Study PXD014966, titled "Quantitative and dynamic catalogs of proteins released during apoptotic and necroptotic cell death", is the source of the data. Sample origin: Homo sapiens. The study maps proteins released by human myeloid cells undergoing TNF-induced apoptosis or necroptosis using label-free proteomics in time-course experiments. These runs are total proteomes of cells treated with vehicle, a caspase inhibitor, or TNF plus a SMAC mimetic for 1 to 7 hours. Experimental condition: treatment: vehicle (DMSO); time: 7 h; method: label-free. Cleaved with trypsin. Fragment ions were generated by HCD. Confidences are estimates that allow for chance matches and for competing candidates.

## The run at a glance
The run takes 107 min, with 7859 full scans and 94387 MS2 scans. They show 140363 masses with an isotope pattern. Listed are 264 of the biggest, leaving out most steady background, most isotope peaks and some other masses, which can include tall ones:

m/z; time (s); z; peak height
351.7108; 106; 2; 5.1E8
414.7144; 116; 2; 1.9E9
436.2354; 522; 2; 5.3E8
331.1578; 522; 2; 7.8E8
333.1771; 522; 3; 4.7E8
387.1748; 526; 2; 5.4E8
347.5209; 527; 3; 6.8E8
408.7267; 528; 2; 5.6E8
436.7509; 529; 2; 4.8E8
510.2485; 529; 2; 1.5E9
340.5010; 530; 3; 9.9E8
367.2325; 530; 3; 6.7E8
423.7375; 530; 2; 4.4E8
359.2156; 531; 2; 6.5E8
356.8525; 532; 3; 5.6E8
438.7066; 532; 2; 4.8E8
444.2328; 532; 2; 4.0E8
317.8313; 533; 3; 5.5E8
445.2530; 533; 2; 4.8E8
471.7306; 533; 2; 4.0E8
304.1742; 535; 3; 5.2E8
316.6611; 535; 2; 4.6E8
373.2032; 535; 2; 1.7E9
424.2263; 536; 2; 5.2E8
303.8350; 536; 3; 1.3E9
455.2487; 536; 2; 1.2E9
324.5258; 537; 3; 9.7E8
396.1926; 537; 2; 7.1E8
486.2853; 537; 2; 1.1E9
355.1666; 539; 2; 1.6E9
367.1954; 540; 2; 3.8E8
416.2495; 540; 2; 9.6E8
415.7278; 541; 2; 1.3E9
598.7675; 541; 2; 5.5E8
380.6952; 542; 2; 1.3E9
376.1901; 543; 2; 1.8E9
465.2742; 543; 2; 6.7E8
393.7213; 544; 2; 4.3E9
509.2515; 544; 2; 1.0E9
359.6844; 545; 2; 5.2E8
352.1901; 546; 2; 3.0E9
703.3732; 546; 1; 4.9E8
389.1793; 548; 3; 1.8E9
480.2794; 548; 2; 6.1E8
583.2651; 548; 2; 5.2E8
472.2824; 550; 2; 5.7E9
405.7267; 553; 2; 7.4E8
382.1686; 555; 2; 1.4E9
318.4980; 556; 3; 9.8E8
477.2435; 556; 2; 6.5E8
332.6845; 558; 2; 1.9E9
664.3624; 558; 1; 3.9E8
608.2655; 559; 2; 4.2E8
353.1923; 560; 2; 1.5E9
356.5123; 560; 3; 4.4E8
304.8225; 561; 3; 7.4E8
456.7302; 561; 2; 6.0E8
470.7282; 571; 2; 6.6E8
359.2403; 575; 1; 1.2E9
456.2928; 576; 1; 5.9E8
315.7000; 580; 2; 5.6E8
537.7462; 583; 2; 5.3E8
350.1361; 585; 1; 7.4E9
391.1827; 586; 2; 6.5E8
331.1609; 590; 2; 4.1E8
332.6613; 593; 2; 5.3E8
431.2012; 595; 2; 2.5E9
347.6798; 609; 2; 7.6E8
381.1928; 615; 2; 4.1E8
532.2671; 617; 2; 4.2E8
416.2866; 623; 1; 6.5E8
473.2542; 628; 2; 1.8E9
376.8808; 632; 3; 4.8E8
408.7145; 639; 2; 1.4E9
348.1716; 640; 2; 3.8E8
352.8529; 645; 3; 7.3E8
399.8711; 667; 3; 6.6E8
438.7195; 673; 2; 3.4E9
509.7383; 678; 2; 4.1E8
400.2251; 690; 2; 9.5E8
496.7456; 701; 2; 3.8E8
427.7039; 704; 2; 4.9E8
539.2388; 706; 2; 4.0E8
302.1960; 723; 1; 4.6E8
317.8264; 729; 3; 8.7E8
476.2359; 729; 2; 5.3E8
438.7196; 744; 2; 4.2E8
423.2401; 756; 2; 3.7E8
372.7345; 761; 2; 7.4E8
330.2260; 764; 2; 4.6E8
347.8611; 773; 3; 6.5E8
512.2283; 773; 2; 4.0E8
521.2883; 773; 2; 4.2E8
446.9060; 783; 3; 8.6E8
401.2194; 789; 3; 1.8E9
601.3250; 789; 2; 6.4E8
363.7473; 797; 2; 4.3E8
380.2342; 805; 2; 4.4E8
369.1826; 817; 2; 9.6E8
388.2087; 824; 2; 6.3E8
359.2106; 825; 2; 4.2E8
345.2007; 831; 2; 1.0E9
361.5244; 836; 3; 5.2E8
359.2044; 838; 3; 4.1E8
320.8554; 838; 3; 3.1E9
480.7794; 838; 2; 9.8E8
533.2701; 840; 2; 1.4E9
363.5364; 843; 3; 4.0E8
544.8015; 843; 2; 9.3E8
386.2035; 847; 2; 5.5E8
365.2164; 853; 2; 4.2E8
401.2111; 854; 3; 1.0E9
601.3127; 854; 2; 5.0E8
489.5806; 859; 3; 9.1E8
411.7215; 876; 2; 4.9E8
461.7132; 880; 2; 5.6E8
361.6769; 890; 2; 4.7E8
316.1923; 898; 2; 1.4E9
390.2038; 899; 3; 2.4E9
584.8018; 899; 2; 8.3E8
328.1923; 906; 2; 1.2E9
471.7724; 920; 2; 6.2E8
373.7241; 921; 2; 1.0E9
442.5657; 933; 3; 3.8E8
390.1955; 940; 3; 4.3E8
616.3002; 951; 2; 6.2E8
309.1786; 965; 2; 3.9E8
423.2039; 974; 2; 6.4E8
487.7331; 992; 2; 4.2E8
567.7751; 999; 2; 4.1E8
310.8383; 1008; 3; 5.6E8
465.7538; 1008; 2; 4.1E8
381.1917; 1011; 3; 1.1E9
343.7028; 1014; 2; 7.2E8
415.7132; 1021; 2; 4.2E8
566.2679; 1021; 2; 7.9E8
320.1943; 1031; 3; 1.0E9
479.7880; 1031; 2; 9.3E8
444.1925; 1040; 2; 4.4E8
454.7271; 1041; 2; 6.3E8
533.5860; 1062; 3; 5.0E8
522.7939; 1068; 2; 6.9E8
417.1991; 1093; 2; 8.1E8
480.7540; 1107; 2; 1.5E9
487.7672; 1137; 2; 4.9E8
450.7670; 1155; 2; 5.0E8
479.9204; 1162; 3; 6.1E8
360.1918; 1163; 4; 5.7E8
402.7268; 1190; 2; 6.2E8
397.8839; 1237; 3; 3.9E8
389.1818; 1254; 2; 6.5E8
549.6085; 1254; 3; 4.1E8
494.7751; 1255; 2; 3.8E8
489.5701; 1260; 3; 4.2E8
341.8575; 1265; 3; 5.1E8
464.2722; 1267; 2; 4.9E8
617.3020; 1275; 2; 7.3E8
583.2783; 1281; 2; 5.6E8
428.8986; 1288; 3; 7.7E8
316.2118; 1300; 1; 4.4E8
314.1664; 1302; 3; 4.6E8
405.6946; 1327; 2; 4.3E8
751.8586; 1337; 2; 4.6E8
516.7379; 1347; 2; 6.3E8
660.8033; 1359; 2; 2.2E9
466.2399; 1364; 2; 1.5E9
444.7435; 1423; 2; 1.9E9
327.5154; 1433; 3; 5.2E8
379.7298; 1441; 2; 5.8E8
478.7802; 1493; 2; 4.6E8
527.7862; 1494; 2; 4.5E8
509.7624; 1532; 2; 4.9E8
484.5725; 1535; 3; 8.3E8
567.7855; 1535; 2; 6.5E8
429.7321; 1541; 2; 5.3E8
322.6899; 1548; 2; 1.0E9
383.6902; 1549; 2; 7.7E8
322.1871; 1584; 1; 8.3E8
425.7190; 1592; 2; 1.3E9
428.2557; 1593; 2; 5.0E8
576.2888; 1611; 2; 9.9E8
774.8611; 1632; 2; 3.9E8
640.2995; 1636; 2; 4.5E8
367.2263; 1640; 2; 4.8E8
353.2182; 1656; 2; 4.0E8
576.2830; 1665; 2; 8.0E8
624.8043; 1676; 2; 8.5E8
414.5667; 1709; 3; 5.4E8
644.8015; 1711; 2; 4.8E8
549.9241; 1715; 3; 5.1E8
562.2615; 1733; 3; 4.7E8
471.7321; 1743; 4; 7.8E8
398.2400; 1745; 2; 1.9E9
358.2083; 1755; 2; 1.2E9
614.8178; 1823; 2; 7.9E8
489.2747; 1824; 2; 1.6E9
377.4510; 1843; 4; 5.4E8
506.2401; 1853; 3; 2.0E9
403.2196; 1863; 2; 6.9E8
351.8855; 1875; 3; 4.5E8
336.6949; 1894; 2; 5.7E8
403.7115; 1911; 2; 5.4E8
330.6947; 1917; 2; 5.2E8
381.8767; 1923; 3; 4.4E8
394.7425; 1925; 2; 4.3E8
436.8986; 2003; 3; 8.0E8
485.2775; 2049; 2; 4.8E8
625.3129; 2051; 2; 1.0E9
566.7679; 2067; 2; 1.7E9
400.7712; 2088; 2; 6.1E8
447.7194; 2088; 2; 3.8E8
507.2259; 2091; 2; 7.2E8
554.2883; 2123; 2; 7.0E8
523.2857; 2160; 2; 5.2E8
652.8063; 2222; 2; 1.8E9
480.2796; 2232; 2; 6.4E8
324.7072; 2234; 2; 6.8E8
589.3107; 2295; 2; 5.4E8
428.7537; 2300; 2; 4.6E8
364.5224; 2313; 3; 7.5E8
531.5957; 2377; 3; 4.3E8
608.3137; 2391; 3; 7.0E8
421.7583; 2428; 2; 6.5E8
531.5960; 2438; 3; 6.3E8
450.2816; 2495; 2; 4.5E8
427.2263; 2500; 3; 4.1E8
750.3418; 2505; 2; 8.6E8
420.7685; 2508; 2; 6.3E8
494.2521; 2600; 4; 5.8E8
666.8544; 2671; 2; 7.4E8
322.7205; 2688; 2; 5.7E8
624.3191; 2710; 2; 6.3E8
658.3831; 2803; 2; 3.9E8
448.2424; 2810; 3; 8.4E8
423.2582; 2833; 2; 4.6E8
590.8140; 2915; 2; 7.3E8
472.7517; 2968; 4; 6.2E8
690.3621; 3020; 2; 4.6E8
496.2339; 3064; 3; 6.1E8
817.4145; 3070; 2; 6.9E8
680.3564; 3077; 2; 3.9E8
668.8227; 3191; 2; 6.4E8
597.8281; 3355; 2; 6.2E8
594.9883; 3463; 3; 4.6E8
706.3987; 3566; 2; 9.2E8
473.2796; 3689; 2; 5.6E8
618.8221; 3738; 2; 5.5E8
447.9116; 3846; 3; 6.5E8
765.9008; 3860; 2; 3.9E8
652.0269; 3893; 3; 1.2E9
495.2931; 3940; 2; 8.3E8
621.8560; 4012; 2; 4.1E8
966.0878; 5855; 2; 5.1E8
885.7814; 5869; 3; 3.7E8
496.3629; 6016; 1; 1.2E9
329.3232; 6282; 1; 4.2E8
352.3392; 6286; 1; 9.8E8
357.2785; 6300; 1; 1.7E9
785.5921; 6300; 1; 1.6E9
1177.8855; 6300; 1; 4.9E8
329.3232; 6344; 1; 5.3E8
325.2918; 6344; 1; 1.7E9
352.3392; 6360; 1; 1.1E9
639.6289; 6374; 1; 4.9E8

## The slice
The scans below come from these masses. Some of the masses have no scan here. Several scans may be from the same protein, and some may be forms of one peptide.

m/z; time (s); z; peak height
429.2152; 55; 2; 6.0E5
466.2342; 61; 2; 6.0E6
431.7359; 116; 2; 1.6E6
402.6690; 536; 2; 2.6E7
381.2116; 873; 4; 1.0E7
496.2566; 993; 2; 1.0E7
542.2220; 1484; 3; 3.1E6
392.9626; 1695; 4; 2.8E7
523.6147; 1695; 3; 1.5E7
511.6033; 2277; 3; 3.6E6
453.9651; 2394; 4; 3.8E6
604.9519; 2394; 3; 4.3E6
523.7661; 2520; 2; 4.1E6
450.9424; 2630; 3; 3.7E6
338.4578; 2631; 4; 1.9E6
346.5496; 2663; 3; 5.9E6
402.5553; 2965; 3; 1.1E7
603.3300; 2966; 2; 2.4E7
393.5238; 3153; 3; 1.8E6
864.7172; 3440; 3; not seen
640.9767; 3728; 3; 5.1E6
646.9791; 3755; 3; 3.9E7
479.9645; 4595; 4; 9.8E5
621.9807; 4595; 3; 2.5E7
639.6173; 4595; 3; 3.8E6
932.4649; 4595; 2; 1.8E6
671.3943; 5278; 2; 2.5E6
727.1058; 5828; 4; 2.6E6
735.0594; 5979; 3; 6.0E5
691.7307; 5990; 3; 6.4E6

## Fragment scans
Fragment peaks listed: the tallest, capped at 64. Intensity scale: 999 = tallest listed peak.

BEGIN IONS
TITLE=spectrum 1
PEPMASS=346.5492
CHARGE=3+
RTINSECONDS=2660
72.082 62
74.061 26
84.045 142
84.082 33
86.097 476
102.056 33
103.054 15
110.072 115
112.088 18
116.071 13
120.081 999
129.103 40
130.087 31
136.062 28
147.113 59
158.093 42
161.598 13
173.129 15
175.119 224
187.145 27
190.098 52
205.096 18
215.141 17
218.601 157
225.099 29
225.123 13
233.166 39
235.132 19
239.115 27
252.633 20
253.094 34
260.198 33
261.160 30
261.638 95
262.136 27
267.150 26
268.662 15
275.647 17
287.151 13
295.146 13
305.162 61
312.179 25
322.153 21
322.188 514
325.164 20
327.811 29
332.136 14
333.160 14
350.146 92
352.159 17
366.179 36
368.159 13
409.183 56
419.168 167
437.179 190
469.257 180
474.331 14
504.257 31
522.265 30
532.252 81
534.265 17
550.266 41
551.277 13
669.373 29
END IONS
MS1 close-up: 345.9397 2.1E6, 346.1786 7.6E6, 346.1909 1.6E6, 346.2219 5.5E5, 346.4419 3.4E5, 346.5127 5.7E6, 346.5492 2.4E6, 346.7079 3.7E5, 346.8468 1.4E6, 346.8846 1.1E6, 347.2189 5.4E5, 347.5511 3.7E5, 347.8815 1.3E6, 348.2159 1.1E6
Fragment ions: 147.11 [y1], 74.06 [y1^2+], 260.20 [y2], 187.15 [y3^2+], 474.33 [y4], 366.18 [b3], 129.10 [y1-18], 130.09 [y1-17], 72.08 [imm(V)], 84.08 [imm(K-17)], 86.10 [imm(L/I)], 110.07 [imm(H)]
Likeliest peptide: LDHVVTIIK
Confidence: 0.99
Competing matches: none close
Protein: Protein arginine N-methyltransferase 1 (PRMT1, Q99873)

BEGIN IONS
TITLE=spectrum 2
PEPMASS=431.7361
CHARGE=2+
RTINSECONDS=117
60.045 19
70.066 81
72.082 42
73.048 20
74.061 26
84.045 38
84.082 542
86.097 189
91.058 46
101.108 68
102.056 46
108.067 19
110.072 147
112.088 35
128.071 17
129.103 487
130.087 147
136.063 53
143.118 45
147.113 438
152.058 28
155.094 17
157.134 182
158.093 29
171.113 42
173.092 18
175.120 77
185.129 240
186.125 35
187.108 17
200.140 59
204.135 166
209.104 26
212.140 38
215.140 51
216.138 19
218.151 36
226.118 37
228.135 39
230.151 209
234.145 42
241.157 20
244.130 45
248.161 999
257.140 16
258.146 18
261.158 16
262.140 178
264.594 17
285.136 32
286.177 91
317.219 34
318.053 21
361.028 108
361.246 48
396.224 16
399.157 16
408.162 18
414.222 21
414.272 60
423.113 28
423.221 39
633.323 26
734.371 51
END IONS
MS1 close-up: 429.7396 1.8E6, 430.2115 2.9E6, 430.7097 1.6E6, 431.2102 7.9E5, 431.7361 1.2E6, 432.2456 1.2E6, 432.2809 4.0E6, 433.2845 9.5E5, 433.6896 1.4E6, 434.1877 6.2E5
Fragment ions: 147.11 [y1], 234.15 [y2], 633.32 [y6], 734.37 [y7], 230.15 [b2], 129.10 [y1-18], 130.09 [y1-17], 216.14 [y2-18], 212.14 [b2-18], 101.11 [a1], 423.22 [prec-17^2+], 60.05 [imm(S)], 72.08 [imm(V)], 74.06 [imm(T)], 84.08 [imm(K-17)]
Likeliest peptide: KTDVNASK
Confidence: 0.95
Competing matches: none close
Protein: MAP7 domain-containing protein 3 (MAP7D3, Q8IWC1)

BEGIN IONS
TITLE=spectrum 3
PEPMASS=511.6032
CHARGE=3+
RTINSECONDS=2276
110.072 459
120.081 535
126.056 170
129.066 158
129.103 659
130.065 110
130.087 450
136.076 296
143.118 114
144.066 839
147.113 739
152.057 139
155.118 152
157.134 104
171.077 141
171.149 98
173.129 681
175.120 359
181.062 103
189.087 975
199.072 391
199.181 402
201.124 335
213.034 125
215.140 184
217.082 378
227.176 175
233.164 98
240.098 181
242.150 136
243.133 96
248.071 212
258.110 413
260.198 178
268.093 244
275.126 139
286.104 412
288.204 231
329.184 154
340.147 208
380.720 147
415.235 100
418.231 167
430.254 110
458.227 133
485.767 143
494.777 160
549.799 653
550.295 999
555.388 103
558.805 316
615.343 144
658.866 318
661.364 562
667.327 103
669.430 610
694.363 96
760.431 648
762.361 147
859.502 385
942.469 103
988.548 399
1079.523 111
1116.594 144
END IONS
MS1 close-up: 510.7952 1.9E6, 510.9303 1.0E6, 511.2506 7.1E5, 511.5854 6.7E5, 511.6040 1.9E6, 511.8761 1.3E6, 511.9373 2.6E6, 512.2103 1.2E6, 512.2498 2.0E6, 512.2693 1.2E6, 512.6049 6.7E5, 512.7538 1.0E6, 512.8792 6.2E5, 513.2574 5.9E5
Fragment ions: 147.11 [y1], 418.23 [y4], 661.36 [y6], 760.43 [y7], 380.72 [y7^2+], 859.50 [y8], 430.25 [y8^2+], 988.55 [y9], 494.78 [y9^2+], 1116.59 [y10], 558.81 [y10^2+], 615.34 [y11^2+], 658.87 [y12^2+], 217.08 [b2], 129.10 [y1-18], 130.09 [y1-17], 485.77 [y9-18^2+], 549.80 [y10-18^2+], 550.30 [y10-17^2+], 199.07 [b2-18], 286.10 [b3-18], 189.09 [a2], 173.13 [int SI-28], 201.12 [int SI], 240.10 [int QE-18], 242.15 [int IQ], 258.11 [int QE], 329.18 [int SIQ], 458.23 [int SIQE]
Likeliest peptide: DTSIQEVVSRPSSK
Confidence: 0.99
Competing matches: none close
Protein: MAP7 domain-containing protein 3 (MAP7D3, Q8IWC1)

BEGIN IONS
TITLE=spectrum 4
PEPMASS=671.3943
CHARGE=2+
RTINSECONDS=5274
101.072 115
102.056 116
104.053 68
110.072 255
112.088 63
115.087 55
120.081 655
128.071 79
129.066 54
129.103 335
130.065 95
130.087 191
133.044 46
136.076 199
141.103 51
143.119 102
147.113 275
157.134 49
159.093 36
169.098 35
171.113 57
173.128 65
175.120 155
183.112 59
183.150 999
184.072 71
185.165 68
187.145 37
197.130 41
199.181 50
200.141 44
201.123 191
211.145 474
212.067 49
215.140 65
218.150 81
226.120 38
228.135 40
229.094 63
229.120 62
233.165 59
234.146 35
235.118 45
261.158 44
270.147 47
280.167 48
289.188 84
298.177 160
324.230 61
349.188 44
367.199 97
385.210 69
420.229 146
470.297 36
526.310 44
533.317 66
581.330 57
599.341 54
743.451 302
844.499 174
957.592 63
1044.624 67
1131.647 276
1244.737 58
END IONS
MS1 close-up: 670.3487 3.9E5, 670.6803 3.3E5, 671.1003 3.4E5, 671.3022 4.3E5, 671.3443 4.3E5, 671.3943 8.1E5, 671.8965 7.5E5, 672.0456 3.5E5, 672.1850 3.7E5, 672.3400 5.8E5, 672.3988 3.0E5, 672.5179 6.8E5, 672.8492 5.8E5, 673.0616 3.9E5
Fragment ions: 147.11 [y1], 218.15 [y2], 289.19 [y3], 420.23 [y4], 533.32 [y5], 743.45 [y7], 844.50 [y8], 957.59 [y9], 1044.62 [y10], 1131.65 [y11], 1244.74 [y12], 211.15 [b2], 298.18 [b3], 385.21 [b4], 599.34 [b6], 129.10 [y1-18], 130.09 [y1-17], 200.14 [y2-18], 201.12 [y2-17], 280.17 [b3-18], 367.20 [b4-18], 581.33 [b6-18], 183.15 [a2], 187.15 [int LT-28], 197.13 [int LT-18], 215.14 [int LT], 324.23 [int PLI], 526.31 [int PLIMA], 104.05 [imm(M)]
Likeliest peptide: PLSSLTPLIMAAK
Confidence: 0.99
Competing matches: none close
Protein: Serine/threonine-protein kinase PAK 2 (PAK2, Q13177)

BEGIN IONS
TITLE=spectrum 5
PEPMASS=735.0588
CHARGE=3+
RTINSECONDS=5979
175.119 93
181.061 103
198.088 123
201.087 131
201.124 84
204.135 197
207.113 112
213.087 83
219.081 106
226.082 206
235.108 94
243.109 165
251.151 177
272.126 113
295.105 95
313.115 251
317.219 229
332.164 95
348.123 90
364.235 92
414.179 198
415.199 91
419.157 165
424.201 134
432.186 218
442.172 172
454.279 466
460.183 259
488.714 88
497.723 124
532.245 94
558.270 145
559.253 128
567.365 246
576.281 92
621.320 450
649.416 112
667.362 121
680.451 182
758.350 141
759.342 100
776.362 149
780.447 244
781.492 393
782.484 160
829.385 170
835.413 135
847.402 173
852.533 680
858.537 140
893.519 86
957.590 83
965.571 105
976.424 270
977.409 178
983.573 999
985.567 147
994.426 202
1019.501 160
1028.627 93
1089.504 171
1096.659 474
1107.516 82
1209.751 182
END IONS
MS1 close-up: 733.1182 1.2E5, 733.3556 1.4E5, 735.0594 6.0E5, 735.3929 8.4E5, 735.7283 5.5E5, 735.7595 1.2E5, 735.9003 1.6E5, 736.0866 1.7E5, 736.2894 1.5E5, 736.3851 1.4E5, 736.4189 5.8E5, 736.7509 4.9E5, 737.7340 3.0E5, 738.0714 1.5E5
Fragment ions: 204.14 [y2], 317.22 [y3], 454.28 [y4], 567.37 [y5], 680.45 [y6], 781.49 [y7], 852.53 [y8], 983.57 [y9], 1096.66 [y10], 1209.75 [y11], 243.11 [b2], 576.28 [b5], 776.36 [b7], 847.40 [b8], 994.43 [b9], 1107.52 [b10], 965.57 [y9-18], 226.08 [b2-17], 313.12 [b3-17], 460.18 [b4-17], 558.27 [b5-18], 559.25 [b5-17], 758.35 [b7-18], 759.34 [b7-17], 829.39 [b8-18], 976.42 [b9-18], 977.41 [b9-17], 1089.50 [b10-18], 201.09 [int AE], 207.11 [int SF-28], 219.08 [int AM(ox)], 235.11 [int SF], 251.15 [int LH], 272.13 [int AEA], 332.16 [int AM(ox)L], 348.12 [int EAM(ox)], 364.24 [int ILH]
Likeliest peptide: QNSFVAEAM(ox)LLMATILHLGK
Confidence: 0.99
Competing matches: none close
Protein: Coatomer subunit beta (COPB1, P53618)

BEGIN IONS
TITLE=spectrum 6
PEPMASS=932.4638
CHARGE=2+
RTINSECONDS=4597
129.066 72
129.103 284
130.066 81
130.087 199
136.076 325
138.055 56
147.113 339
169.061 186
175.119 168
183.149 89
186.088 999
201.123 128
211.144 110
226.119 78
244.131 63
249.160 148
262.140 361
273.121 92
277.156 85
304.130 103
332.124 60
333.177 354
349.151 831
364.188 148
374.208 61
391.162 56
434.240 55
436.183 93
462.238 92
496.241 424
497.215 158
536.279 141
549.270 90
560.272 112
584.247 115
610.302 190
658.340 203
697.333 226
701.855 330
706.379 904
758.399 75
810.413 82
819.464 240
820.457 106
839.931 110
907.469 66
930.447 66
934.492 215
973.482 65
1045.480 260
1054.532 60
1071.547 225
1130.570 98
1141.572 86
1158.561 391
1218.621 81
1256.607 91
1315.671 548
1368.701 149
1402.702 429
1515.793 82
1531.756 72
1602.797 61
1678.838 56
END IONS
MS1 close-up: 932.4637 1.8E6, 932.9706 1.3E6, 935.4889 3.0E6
Fragment ions: 147.11 [y1], 262.14 [y2], 333.18 [y3], 496.24 [y4], 706.38 [y6], 819.46 [y7], 934.49 [y8], 1071.55 [y9], 536.28 [y9^2+], 1218.62 [y10], 1315.67 [y11], 658.34 [y11^2+], 1402.70 [y12], 701.86 [y12^2+], 1515.79 [y13], 758.40 [y13^2+], 1678.84 [y14], 839.93 [y14^2+], 186.09 [b2], 349.15 [b3], 462.24 [b4], 549.27 [b5], 930.45 [b8], 1045.48 [b9], 1158.56 [b10], 1368.70 [b12], 1531.76 [b13], 1602.80 [b14], 129.10 [y1-18], 130.09 [y1-17], 244.13 [y2-18], 1054.53 [y9-17], 169.06 [b2-17], 332.12 [b3-17], 434.24 [a4], 1130.57 [a10], 183.15 [int IP-28], 201.12 [int IS], 211.14 [int IP], 249.16 [int YI-28], 277.16 [int YI], 364.19 [int YIS], 374.21 [int PIY], 497.22 [int PFHD], 560.27 [int PIYAD], 610.30 [int PFHDI], 136.08 [imm(Y)]
Likeliest peptide: GQYISPFHDIPIYADK
Confidence: 0.99
Competing matches: none close
Protein: Inorganic pyrophosphatase (PPA1, Q15181)

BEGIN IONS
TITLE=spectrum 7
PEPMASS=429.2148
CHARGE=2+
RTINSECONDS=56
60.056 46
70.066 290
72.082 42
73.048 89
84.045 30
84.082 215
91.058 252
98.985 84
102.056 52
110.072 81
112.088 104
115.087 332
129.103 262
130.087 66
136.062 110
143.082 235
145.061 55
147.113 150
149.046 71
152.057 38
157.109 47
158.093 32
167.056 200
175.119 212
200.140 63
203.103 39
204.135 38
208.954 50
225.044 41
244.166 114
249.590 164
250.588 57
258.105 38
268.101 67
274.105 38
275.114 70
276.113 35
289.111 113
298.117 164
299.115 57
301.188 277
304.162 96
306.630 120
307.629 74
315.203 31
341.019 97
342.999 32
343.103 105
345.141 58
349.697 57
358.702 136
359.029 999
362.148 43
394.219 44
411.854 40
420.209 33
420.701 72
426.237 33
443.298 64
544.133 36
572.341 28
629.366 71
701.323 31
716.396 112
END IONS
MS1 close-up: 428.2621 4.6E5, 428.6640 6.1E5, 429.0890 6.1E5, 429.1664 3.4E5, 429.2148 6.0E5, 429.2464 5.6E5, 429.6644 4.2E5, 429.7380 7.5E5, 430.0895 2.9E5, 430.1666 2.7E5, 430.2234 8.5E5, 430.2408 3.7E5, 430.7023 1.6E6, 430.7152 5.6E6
Fragment ions: 175.12 [y1], 304.16 [y2], 701.32 [y6], 157.11 [y1-18], 158.09 [y1-17], 420.21 [prec-18^2+], 420.70 [prec-17^2+], 70.07 [imm(P)], 84.05 [imm(E-18)], 102.06 [imm(E)], 112.09 [imm(R-17)]
Likeliest peptide: RPGNEER
Confidence: 0.90
Competing matches: none close
Protein: GTPase-activating protein and VPS9 domain-containing protein 1 (GAPVD1, Q14C86)
Looks chimeric with: AASGEAKPK (2+, m/z 429.74): 143.08 [b2], 147.11 [y1], 244.17 [y2], 443.30 [y4], 572.34 [y5], 629.37 [y6], 716.40 [y7]

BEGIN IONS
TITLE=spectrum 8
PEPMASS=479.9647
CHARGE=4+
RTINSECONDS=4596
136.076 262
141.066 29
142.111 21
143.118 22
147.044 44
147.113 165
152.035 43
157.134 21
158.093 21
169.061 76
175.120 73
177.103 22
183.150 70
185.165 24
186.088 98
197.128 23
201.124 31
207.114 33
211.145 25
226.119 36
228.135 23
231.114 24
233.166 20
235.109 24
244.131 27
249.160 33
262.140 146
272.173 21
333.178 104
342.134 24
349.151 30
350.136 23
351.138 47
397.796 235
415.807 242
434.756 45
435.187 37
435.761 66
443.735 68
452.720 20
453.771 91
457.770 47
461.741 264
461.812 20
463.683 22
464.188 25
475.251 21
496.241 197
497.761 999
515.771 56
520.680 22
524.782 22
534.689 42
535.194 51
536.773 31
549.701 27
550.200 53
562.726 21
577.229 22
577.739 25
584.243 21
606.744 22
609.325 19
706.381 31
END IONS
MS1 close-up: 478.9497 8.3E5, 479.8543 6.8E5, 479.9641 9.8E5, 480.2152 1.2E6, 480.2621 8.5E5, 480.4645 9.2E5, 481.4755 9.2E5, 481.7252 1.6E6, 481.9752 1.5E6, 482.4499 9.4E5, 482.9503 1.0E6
Against scan 6, this peptide measures about 52.92 Da heavier. Shared peaks include that scan's b2, b3, y1, y2, y3, y4 and y6.
Fragment ions: 147.11 [y1], 262.14 [y2], 333.18 [y3], 496.24 [y4], 609.33 [y5], 706.38 [y6], 186.09 [b2], 349.15 [b3], 549.70 [b9^2+], 244.13 [y2-18], 169.06 [b2-17], 158.09 [a2], 350.14 [int YAD], 136.08 [imm(Y)]
Likeliest peptide: GQYISPFHDIPIYADK with an iron(III) ion in place of three protons (+52.911 Da); the site is not settled
Confidence: 0.90
Competing matches: none close
Protein: Inorganic pyrophosphatase (PPA1, Q15181)

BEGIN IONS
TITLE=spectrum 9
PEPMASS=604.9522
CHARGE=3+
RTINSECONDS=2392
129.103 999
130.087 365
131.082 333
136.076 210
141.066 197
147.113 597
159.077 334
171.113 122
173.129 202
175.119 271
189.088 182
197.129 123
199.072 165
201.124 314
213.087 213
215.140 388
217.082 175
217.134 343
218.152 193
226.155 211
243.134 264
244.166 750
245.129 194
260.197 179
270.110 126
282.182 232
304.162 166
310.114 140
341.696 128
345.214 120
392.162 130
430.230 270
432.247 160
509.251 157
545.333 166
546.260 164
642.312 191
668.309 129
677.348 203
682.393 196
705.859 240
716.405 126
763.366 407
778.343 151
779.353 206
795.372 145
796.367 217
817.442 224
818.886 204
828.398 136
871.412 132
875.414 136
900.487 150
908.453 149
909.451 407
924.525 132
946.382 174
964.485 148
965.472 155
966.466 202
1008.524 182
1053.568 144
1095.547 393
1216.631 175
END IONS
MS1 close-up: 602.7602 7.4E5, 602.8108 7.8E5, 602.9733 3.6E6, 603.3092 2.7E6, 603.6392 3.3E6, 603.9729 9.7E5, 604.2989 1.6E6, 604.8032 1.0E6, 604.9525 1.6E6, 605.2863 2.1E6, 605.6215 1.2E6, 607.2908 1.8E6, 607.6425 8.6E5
Fragment ions: 147.11 [y1], 244.17 [y2], 345.21 [y3], 432.25 [y4], 545.33 [y5], 682.39 [y6], 341.70 [y6^2+], 924.53 [y8], 1053.57 [y9], 1216.63 [y10], 677.35 [y11^2+], 705.86 [y12^2+], 763.37 [y13^2+], 509.25 [y13^3+], 871.41 [y15^2+], 159.08 [b2], 129.10 [y1-18], 130.09 [y1-17], 226.16 [y2-18], 818.89 [y14-18^2+], 141.07 [b2-18], 270.11 [b3-18], 131.08 [a2], 310.11 [int N(deam)GH], 136.08 [imm(Y)]
Likeliest peptide: ASEN(deam)GHYELEHLSTPK
Confidence: 0.99
Competing matches: none close
Protein: Snurportin-1 (SNUPN, O95149)

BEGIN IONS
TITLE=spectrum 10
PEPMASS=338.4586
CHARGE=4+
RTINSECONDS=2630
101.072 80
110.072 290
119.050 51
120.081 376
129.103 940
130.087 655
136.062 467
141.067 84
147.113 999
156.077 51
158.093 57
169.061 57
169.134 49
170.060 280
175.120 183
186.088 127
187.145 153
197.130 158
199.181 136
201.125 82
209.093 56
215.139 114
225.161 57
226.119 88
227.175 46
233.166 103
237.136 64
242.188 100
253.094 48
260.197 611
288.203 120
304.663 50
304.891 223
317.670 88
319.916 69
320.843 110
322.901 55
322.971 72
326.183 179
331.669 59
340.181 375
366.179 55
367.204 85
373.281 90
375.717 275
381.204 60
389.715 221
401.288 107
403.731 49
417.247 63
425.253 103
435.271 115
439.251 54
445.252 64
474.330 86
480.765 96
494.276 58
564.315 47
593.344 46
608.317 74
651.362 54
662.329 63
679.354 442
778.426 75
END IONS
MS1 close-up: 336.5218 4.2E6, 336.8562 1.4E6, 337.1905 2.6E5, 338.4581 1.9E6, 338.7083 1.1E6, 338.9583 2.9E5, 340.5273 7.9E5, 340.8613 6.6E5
Against scan 1, this peptide measures about 313.18 Da heavier. Shared peaks include that scan's y1, y2, y3^2+ and y4. Moved by the same mass: that scan's b3 to 679.35 (b6 here).
Fragment ions: 147.11 [y1], 260.20 [y2], 373.28 [y3], 187.15 [y3^2+], 474.33 [y4], 186.09 [b2], 679.35 [b6], 340.18 [b6^2+], 778.43 [b7], 389.72 [b7^2+], 439.25 [b8^2+], 129.10 [y1-18], 130.09 [y1-17], 242.19 [y2-18], 169.06 [b2-17], 662.33 [b6-17], 331.67 [b6-17^2+], 381.20 [b7-17^2+], 480.77 [b9-18^2+], 158.09 [a2], 651.36 [a6], 197.13 [int TI-18], 199.18 [int II-28], 201.13 [int VT], 215.14 [int TI], 227.18 [int II], 237.14 [int HV], 253.09 [int DH], 366.18 [int LDH], 494.28 [int KLDH], 110.07 [imm(H)]
Likeliest peptide: ANKLDHVVTIIK
Confidence: 0.99
Competing matches: none close
Protein: Protein arginine N-methyltransferase 1 (PRMT1, Q99873)

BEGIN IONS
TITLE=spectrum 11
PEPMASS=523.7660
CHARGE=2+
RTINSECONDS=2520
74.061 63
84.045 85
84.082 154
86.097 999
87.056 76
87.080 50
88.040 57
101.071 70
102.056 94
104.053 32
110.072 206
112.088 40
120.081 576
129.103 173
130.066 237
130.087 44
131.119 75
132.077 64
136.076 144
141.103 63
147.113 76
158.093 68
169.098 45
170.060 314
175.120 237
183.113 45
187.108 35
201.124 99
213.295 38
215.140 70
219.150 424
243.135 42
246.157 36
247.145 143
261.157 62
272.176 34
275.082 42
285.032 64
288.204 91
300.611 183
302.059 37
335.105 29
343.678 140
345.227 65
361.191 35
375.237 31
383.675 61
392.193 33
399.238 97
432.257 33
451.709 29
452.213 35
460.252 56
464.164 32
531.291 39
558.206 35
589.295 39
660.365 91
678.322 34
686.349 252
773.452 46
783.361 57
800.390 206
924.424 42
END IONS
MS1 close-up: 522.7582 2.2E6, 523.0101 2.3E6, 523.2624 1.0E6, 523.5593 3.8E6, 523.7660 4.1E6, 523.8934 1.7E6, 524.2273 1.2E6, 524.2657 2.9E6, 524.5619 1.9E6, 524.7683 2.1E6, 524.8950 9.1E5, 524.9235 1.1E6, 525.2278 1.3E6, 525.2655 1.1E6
Fragment ions: 175.12 [y1], 246.16 [y2], 345.23 [y3], 460.25 [y4], 589.30 [y5], 686.35 [y6], 343.68 [y6^2+], 800.39 [y7], 247.15 [b2], 361.19 [b3], 158.09 [y1-17], 783.36 [b7-18], 219.15 [a2], 84.05 [imm(E-18)], 87.06 [imm(N)], 88.04 [imm(D)], 102.06 [imm(E)], 112.09 [imm(R-17)], 120.08 [imm(F)]
Likeliest peptide: FVNPEDVAR
Confidence: 0.99
Competing matches: none close
Protein: Heat shock 70 kDa protein 14 (HSPA14, Q0VDF9)

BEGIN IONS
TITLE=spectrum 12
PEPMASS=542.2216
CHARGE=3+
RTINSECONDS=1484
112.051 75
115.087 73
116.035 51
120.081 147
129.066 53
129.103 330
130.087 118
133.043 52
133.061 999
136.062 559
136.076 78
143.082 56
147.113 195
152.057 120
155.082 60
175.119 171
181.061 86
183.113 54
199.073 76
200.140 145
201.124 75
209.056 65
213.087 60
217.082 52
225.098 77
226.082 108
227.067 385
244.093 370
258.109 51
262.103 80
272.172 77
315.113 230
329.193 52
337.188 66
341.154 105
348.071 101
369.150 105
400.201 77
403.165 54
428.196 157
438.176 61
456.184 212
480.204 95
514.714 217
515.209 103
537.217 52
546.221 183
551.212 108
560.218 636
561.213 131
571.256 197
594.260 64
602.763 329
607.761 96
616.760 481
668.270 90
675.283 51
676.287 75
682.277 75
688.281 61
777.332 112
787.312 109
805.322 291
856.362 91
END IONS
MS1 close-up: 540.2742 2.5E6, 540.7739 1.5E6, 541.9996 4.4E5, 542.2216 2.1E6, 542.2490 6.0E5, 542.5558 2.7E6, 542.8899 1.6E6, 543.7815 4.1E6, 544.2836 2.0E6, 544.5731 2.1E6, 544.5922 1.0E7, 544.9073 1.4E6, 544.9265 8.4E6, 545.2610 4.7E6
Fragment ions: 133.06 [y1], 262.10 [y2], 369.15 [b4], 456.18 [b5], 668.27 [b7], 805.32 [b8], 403.17 [b8^2+], 480.20 [b10^2+], 560.22 [b11^2+], 616.76 [b12^2+], 682.28 [b13^2+], 116.04 [y1-17], 244.09 [y2-18], 688.28 [y12-18^2+], 438.18 [b5-18], 787.31 [b8-18], 551.21 [b11-18^2+], 607.76 [b12-18^2+], 341.15 [a4], 777.33 [a8], 155.08 [int PG], 213.09 [int PD], 225.10 [int SH], 315.11 [int PGC(cam)], 428.20 [int PGC(cam)L], 133.04 [imm(C(cam))]
Likeliest peptide: GSSHSPDHPGC(cam)LMEN
Confidence: 0.99
Competing matches: none close
Protein: Snurportin-1 (SNUPN, O95149)

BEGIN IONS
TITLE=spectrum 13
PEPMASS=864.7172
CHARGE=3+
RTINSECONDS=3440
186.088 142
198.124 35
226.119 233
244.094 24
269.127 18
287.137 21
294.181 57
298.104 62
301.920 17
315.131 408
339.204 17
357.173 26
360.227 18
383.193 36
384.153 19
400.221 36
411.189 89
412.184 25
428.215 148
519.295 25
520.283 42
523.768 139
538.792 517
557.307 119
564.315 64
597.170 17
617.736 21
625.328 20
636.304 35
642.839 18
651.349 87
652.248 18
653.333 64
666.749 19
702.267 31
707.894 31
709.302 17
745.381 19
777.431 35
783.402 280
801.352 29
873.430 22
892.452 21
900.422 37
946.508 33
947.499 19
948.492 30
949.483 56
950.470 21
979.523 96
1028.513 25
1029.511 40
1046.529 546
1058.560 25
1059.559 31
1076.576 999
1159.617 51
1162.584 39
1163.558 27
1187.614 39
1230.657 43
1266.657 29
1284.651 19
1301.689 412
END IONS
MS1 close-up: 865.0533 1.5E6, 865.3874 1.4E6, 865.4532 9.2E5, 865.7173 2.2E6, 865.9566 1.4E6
Fragment ions: none made
Likeliest peptide: no confident match

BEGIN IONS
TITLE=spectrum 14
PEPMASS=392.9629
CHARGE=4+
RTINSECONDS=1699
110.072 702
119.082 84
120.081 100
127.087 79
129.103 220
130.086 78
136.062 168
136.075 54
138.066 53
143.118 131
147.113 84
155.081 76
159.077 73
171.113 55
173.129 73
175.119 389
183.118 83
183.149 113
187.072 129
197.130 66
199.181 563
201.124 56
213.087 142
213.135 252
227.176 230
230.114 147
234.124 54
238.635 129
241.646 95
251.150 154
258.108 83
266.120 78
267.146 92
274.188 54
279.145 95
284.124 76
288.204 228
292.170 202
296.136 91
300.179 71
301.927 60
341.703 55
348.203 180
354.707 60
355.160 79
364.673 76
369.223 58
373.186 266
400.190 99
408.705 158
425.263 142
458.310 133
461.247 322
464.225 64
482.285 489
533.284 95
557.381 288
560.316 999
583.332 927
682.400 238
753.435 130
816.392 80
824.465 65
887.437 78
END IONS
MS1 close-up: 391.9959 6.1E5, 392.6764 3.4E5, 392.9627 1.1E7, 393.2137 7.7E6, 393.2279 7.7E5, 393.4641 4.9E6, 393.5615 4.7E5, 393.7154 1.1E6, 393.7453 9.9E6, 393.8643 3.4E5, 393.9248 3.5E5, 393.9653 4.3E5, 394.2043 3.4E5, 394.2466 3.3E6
Fragment ions: 175.12 [y1], 288.20 [y2], 425.26 [y3], 213.14 [y3^2+], 482.29 [y4], 241.65 [y4^2+], 583.33 [y5], 292.17 [y5^2+], 682.40 [y6], 341.70 [y6^2+], 753.44 [y7], 348.20 [b3], 238.64 [b4^2+], 533.28 [b5], 267.15 [b5^2+], 373.19 [b7^2+], 408.71 [b8^2+], 887.44 [b9], 461.25 [y9-18^2+], 364.67 [b7-17^2+], 400.19 [b8-17^2+], 183.15 [a2], 127.09 [int GP-28], 143.12 [int AV-28], 155.08 [int GP], 159.08 [int TG], 171.11 [int AV], 173.13 [int VT-28], 187.07 [int DA], 201.12 [int VT], 213.09 [int PD], 251.15 [int IH], 258.11 [int DAA], 284.12 [int PDA], 296.14 [int TGH], 355.16 [int PDAA], 110.07 [imm(H)]
Likeliest peptide: PIHQGPDAAVTGHIR
Confidence: 0.99
Competing matches: none close
Protein: Coatomer subunit beta (COPB1, P53618)

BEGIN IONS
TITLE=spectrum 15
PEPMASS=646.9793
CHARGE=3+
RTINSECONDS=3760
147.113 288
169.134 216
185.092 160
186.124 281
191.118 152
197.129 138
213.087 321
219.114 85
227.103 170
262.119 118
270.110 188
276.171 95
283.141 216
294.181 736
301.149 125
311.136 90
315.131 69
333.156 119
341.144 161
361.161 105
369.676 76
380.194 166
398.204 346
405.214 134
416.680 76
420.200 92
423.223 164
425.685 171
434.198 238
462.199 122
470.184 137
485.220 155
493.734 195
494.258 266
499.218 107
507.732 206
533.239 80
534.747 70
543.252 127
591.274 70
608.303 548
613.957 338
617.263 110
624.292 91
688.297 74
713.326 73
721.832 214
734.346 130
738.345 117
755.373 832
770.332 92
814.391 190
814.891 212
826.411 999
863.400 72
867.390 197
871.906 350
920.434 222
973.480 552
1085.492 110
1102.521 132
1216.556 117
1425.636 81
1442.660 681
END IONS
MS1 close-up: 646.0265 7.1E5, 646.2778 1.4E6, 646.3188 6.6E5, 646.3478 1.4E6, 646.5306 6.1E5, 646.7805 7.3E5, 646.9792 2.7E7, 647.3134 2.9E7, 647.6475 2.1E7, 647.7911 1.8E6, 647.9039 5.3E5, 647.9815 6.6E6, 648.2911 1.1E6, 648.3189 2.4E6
Fragment ions: 147.11 [y1], 294.18 [y2], 423.22 [y3], 494.26 [y4], 608.30 [y5], 755.37 [y6], 826.41 [y7], 973.48 [y8], 1102.52 [y9], 1216.56 [y10], 1442.66 [y12], 721.83 [y12^2+], 814.39 [y14^2+], 871.91 [y15^2+], 920.43 [y16^2+], 613.96 [y16^3+], 197.13 [b2], 276.17 [y2-18], 405.21 [y3-18], 591.27 [y5-17], 738.35 [y6-17], 369.68 [y6-17^2+], 1085.49 [y9-17], 543.25 [y9-17^2+], 1425.64 [y12-17], 713.33 [y12-17^2+], 863.40 [y15-17^2+], 169.13 [a2], 185.09 [int PD-28], 186.12 [int GK], 191.12 [int FA-28], 213.09 [int PD], 219.11 [int FA], 227.10 [int PE], 262.12 [int FN], 270.11 [int PDG], 301.15 [int DGK], 315.13 [int NAE], 333.16 [int AFN], 341.14 [int PEN], 398.20 [int PDGK], 462.20 [int NEFA], 688.30 [int PENEFA], 814.89 [y14^2+ isotope]
Likeliest peptide: VPDGKPENEFAFNAEFK
Confidence: 0.99
Competing matches: none close
Protein: Inorganic pyrophosphatase (PPA1, Q15181)

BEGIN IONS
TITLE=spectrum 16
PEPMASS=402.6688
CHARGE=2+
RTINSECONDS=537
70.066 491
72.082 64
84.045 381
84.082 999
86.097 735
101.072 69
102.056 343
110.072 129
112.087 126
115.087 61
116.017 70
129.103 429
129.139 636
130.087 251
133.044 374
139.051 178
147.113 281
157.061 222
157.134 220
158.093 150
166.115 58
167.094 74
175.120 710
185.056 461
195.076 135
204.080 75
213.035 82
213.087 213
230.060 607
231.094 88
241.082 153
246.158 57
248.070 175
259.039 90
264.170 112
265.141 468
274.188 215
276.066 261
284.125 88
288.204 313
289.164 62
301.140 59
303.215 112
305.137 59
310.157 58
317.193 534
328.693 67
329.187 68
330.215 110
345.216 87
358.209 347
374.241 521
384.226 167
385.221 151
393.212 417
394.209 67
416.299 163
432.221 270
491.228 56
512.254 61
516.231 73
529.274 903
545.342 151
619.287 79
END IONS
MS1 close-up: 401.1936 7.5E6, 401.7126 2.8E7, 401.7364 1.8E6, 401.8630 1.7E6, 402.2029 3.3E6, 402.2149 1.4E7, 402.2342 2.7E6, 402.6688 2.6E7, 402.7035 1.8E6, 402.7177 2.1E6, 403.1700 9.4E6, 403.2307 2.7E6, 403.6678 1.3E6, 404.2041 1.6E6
Fragment ions: 175.12 [y1], 246.16 [y2], 317.19 [y3], 432.22 [y4], 529.27 [y5], 265.14 [y5^2+], 276.07 [b2], 158.09 [y1-17], 133.04 [a1], 248.07 [a2], 284.13 [int PDA], 70.07 [imm(P)], 112.09 [imm(R-17)]
Likeliest peptide: C(cam)DPDAAR
Confidence: 0.99
Competing matches: none close
Protein: Inorganic pyrophosphatase (PPA1, Q15181)

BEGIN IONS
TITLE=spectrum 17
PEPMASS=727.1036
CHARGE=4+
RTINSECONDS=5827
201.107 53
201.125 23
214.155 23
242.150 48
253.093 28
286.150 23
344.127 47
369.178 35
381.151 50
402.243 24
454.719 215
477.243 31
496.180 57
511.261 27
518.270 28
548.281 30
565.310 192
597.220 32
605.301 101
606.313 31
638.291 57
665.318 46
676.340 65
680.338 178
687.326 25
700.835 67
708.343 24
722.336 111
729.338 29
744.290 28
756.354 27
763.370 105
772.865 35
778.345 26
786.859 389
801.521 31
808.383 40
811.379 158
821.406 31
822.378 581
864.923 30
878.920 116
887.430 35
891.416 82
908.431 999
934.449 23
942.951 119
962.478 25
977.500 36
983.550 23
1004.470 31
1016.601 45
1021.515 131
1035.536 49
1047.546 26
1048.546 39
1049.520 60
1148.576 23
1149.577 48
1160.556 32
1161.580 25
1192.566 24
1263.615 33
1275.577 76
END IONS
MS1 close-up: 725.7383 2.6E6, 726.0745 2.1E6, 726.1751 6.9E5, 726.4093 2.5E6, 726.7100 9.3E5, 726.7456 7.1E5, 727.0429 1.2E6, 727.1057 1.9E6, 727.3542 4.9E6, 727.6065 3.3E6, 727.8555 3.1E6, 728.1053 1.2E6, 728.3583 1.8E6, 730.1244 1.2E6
Fragment ions: 402.24 [y3], 565.31 [y4], 680.34 [y5], 811.38 [y6], 908.43 [y7], 454.72 [y7^2+], 1021.52 [y8], 511.26 [y8^2+], 1149.58 [y9], 381.15 [b3], 496.18 [b4], 744.29 [b6], 1160.56 [b9], 1275.58 [b10], 638.29 [b10^2+], 722.34 [b12^2+], 786.86 [b13^2+], 822.38 [b14^2+], 878.92 [b15^2+], 942.95 [b16^2+], 286.15 [y2-17], 548.28 [y4-17], 864.92 [y15-17^2+], 778.35 [b13-17^2+], 214.16 [int LQ-28], 242.15 [int LQ], 253.09 [int HD], 344.13 [int PMD], 369.18 [int PAEA]
Likeliest peptide: DQHDTFFLRDPAEALQLPMDYVQR
Confidence: 0.99
Competing matches: none close
Protein: Phenylalanine--tRNA ligase alpha subunit (FARSA, Q9Y285)

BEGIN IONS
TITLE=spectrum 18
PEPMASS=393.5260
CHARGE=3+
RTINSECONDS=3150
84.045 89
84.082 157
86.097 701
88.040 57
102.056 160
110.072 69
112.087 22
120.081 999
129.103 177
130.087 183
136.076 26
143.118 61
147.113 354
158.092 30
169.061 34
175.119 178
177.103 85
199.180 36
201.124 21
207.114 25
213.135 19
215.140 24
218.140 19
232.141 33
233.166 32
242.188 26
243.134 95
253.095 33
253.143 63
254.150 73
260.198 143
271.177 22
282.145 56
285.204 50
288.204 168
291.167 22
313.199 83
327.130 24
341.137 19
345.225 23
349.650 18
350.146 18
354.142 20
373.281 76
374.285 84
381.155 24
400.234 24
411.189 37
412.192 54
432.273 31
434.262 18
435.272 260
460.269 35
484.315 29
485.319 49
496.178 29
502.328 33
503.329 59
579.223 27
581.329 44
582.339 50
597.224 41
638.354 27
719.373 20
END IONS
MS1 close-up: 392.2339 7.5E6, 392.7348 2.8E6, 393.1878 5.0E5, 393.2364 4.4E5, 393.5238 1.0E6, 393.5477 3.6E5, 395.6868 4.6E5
Fragment ions: 175.12 [y1], 288.20 [y2], 435.27 [y3], 218.14 [y3^2+], 582.34 [y4], 381.16 [b3], 496.18 [b4], 597.22 [b5], 158.09 [y1-17], 271.18 [y2-17], 579.22 [b5-18], 88.04 [a1], 253.10 [int HD], 354.14 [int HDT], 84.05 [imm(Q-17)], 86.10 [imm(L/I)], 110.07 [imm(H)], 112.09 [imm(R-17)], 120.08 [imm(F)]
Likeliest peptide: DQHDTFFLR
Confidence: 0.99
Competing matches: none close
Protein: Phenylalanine--tRNA ligase alpha subunit (FARSA, Q9Y285)

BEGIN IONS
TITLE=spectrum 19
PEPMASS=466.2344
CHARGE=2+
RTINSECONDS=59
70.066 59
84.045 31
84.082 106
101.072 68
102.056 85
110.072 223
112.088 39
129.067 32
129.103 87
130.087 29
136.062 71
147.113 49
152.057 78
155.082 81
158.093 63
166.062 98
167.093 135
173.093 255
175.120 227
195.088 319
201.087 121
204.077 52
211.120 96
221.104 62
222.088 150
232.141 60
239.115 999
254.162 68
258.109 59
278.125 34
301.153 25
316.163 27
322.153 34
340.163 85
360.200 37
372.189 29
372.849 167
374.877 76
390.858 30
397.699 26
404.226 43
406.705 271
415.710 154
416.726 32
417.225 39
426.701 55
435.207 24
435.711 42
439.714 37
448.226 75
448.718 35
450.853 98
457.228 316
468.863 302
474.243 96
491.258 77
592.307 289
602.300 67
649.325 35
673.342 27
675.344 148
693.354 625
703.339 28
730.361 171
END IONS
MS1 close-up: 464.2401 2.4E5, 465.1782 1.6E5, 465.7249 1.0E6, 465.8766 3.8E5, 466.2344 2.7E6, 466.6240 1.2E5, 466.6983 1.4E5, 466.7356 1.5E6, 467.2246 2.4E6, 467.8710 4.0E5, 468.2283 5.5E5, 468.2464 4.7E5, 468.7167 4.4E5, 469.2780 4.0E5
Fragment ions: 175.12 [y1], 404.23 [y4], 491.26 [y5], 592.31 [y6], 693.35 [y7], 415.71 [y8^2+], 239.12 [b2], 340.16 [b3], 158.09 [y1-17], 316.16 [y3-17], 675.34 [y7-18], 406.71 [y8-18^2+], 221.10 [b2-18], 322.15 [b3-18], 211.12 [a2], 457.23 [prec-18^2+], 110.07 [imm(H)], 112.09 [imm(R-17)]
Likeliest peptide: THTTSASAR
Confidence: 0.99
Competing matches: none close
Protein: Phenylalanine--tRNA ligase alpha subunit (FARSA, Q9Y285)

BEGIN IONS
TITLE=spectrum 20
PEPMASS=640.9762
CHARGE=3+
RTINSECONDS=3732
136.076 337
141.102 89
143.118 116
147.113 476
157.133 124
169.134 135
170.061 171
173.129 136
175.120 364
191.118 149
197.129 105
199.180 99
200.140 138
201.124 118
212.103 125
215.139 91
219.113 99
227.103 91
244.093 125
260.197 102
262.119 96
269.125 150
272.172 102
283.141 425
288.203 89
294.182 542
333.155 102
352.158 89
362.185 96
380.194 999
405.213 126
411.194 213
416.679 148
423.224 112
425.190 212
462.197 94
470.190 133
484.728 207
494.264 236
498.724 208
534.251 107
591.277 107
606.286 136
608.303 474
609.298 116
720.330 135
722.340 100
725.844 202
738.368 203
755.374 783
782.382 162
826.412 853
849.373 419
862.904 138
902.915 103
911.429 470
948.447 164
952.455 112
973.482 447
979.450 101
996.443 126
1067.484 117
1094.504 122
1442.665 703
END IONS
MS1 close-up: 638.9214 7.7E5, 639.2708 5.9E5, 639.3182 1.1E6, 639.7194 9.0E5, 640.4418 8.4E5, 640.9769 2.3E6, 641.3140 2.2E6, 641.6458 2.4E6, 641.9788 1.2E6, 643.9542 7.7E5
Compared with scan 15, the neutral mass is about 18.01 Da lighter. Shared peaks include scan 15's y2, y3, y4, y5, y6, y7, y8 and y12. Shifted by that mass, divided by the ion's charge: scan 15's y15^2+ to 862.90, y16^2+ to 911.43.
Fragment ions: 147.11 [y1], 294.18 [y2], 423.22 [y3], 494.26 [y4], 608.30 [y5], 755.37 [y6], 826.41 [y7], 973.48 [y8], 1442.67 [y12], 862.90 [y15^2+], 911.43 [y16^2+], 197.13 [b2], 948.45 [b9], 405.21 [y3-18], 591.28 [y5-17], 902.92 [y16-17^2+], 333.16 [b4-18], 169.13 [a2], 191.12 [int FA-28], 219.11 [int FA], 227.10 [int PE], 244.09 [int EN], 262.12 [int FN], 283.14 [int D(-h2o)GK], 380.19 [int PD(-h2o)GK], 462.20 [int NEFA], 470.19 [int PENE], 606.29 [int PD(-h2o)GKPE]
Likeliest peptide: VPD(-h2o)GKPENEFAFNAEFK
Confidence: 0.80
Competing matches: VPDGKPENE(-h2o)FAFNAEFK (0.05)
Same sequence; the site is what is uncertain.
Protein: Inorganic pyrophosphatase (PPA1, Q15181)

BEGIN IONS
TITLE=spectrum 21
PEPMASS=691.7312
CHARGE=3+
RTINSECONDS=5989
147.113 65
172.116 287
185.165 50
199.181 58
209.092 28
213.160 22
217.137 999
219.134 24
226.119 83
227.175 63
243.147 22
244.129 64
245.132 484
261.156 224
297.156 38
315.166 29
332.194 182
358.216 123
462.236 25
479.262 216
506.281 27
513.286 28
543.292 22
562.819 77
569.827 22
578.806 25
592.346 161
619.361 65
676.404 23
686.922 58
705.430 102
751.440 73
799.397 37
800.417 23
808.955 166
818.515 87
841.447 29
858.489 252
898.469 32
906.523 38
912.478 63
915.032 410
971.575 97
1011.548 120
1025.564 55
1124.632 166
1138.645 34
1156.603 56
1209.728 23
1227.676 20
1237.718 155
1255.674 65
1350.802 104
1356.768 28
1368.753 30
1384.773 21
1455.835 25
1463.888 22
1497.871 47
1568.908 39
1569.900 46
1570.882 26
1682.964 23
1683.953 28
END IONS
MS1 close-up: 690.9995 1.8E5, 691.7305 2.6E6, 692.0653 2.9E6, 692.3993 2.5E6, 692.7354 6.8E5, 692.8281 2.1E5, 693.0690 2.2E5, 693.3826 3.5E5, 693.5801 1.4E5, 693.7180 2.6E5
Fragment ions: 147.11 [y1], 261.16 [y2], 332.19 [y3], 479.26 [y4], 592.35 [y5], 705.43 [y6], 818.52 [y7], 686.92 [y12^2+], 751.44 [y13^2+], 808.96 [y14^2+], 858.49 [y15^2+], 915.03 [y16^2+], 971.58 [y17^2+], 245.13 [b2], 358.22 [b3], 543.29 [b9^2+], 1156.60 [b10], 578.81 [b10^2+], 1255.67 [b11], 1368.75 [b12], 243.15 [y2-18], 244.13 [y2-17], 315.17 [y3-17], 462.24 [y4-17], 906.52 [y16-17^2+], 217.14 [a2], 1227.68 [a11], 185.17 [int LV-28], 199.18 [int LL-28], 213.16 [int LV], 227.18 [int LL]
Likeliest peptide: MLLVDELRDAVLLLFANK
Confidence: 0.99
Competing matches: none close
Protein: ADP-ribosylation factor 4 (ARF4, P18085)

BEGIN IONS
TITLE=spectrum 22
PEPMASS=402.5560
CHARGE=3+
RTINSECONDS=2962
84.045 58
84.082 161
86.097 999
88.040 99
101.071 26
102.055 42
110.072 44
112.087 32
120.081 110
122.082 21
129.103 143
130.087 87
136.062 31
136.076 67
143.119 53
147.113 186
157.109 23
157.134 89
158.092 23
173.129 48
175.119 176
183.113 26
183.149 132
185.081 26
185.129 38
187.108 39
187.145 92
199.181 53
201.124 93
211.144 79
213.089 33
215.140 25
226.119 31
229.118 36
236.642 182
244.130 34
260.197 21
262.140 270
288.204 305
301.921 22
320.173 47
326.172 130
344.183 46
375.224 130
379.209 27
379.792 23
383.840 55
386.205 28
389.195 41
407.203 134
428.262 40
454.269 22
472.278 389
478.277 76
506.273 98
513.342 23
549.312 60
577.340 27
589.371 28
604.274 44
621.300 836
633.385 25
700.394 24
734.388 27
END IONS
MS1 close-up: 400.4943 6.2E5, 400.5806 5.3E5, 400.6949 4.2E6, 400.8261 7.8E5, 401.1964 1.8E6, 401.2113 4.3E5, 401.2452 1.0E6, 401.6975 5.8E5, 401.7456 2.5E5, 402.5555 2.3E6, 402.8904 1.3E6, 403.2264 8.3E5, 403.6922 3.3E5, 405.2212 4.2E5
Fragment ions: 147.11 [y1], 262.14 [y2], 375.22 [y3], 472.28 [y4], 236.64 [y4^2+], 700.39 [y6], 320.17 [b2], 407.20 [b3], 506.27 [b4], 621.30 [b5], 734.39 [b6], 129.10 [y1-18], 130.09 [y1-17], 244.13 [y2-18], 454.27 [y4-18], 389.20 [b3-18], 604.27 [b5-17], 379.21 [a3], 478.28 [a4], 183.15 [int IP-28], 187.11 [int SV], 201.12 [int DI-28], 211.14 [int IP], 229.12 [int DI], 326.17 [int DIP], 84.08 [imm(K-17)], 86.10 [imm(L/I)], 88.04 [imm(D)], 112.09 [imm(R-17)], 136.08 [imm(Y)]
Likeliest peptide: RYSVDIPLDK
Confidence: 0.99
Competing matches: none close
Protein: Large ribosomal subunit protein eL27 (RPL27, P61353)

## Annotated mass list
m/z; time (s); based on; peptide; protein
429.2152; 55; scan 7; RPGNEER; GAPVD1
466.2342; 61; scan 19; THTTSASAR; FARSA
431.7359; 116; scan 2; KTDVNASK; MAP7D3
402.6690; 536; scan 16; C(cam)DPDAAR; PPA1
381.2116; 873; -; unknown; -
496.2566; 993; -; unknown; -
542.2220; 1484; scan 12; GSSHSPDHPGC(cam)LMEN; SNUPN
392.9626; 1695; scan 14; PIHQGPDAAVTGHIR; COPB1
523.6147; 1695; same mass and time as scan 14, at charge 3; PIHQGPDAAVTGHIR; COPB1
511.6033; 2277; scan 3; DTSIQEVVSRPSSK; MAP7D3
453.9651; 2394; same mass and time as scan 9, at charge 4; ASEN(deam)GHYELEHLSTPK; SNUPN
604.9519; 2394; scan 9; ASEN(deam)GHYELEHLSTPK; SNUPN
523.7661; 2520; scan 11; FVNPEDVAR; HSPA14
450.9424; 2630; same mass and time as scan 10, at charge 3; ANKLDHVVTIIK; PRMT1
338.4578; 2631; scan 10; ANKLDHVVTIIK; PRMT1
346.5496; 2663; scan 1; LDHVVTIIK; PRMT1
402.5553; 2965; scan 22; RYSVDIPLDK; RPL27
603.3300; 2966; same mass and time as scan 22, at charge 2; RYSVDIPLDK; RPL27
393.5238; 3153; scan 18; DQHDTFFLR; FARSA
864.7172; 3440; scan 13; unknown; -
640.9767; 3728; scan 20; VPD(-h2o)GKPENEFAFNAEFK (site uncertain); PPA1
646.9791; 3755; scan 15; VPDGKPENEFAFNAEFK; PPA1
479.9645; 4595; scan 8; GQYISPFHDIPIYADK plus an iron(III) ion in place of three protons (+52.911 Da), site not determined; PPA1
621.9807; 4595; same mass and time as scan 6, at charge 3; GQYISPFHDIPIYADK; PPA1
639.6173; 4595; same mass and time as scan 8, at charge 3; GQYISPFHDIPIYADK with an iron(III) ion in place of three protons (+52.911 Da); the site is not settled; PPA1
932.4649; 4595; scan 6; GQYISPFHDIPIYADK; PPA1
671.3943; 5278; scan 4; PLSSLTPLIMAAK; PAK2
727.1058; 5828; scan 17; DQHDTFFLRDPAEALQLPMDYVQR; FARSA
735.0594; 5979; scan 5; QNSFVAEAM(ox)LLMATILHLGK; COPB1
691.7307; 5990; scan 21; MLLVDELRDAVLLLFANK; ARF4

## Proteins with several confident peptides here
- Scans 1 and 10: 2 peptides of Protein arginine N-methyltransferase 1 (PRMT1, Q99873). These scans cover residues 132-143 of its 371 residues.
- Scans 2 and 3: 2 peptides of MAP7 domain-containing protein 3 (MAP7D3, Q8IWC1). These scans cover residues 724-731 and 820-833 of its 876 residues.
- Scans 5 and 14: 2 peptides of Coatomer subunit beta (COPB1, P53618). These scans cover residues 578-597 and 914-928 of its 953 residues.
- Scans 6, 8, 15, 16 and 20: 3 peptides of Inorganic pyrophosphatase (PPA1, Q15181). These scans cover residues 26-41, 195-211 and 254-260 of its 289 residues.
- Scans 9 and 12: 2 peptides of Snurportin-1 (SNUPN, O95149). These scans cover residues 328-343 and 346-360 of its 360 residues.
- Scans 17, 18 and 19: 3 peptides of Phenylalanine--tRNA ligase alpha subunit (FARSA, Q9Y285). These scans cover residues 272-295 and 326-334 of its 508 residues.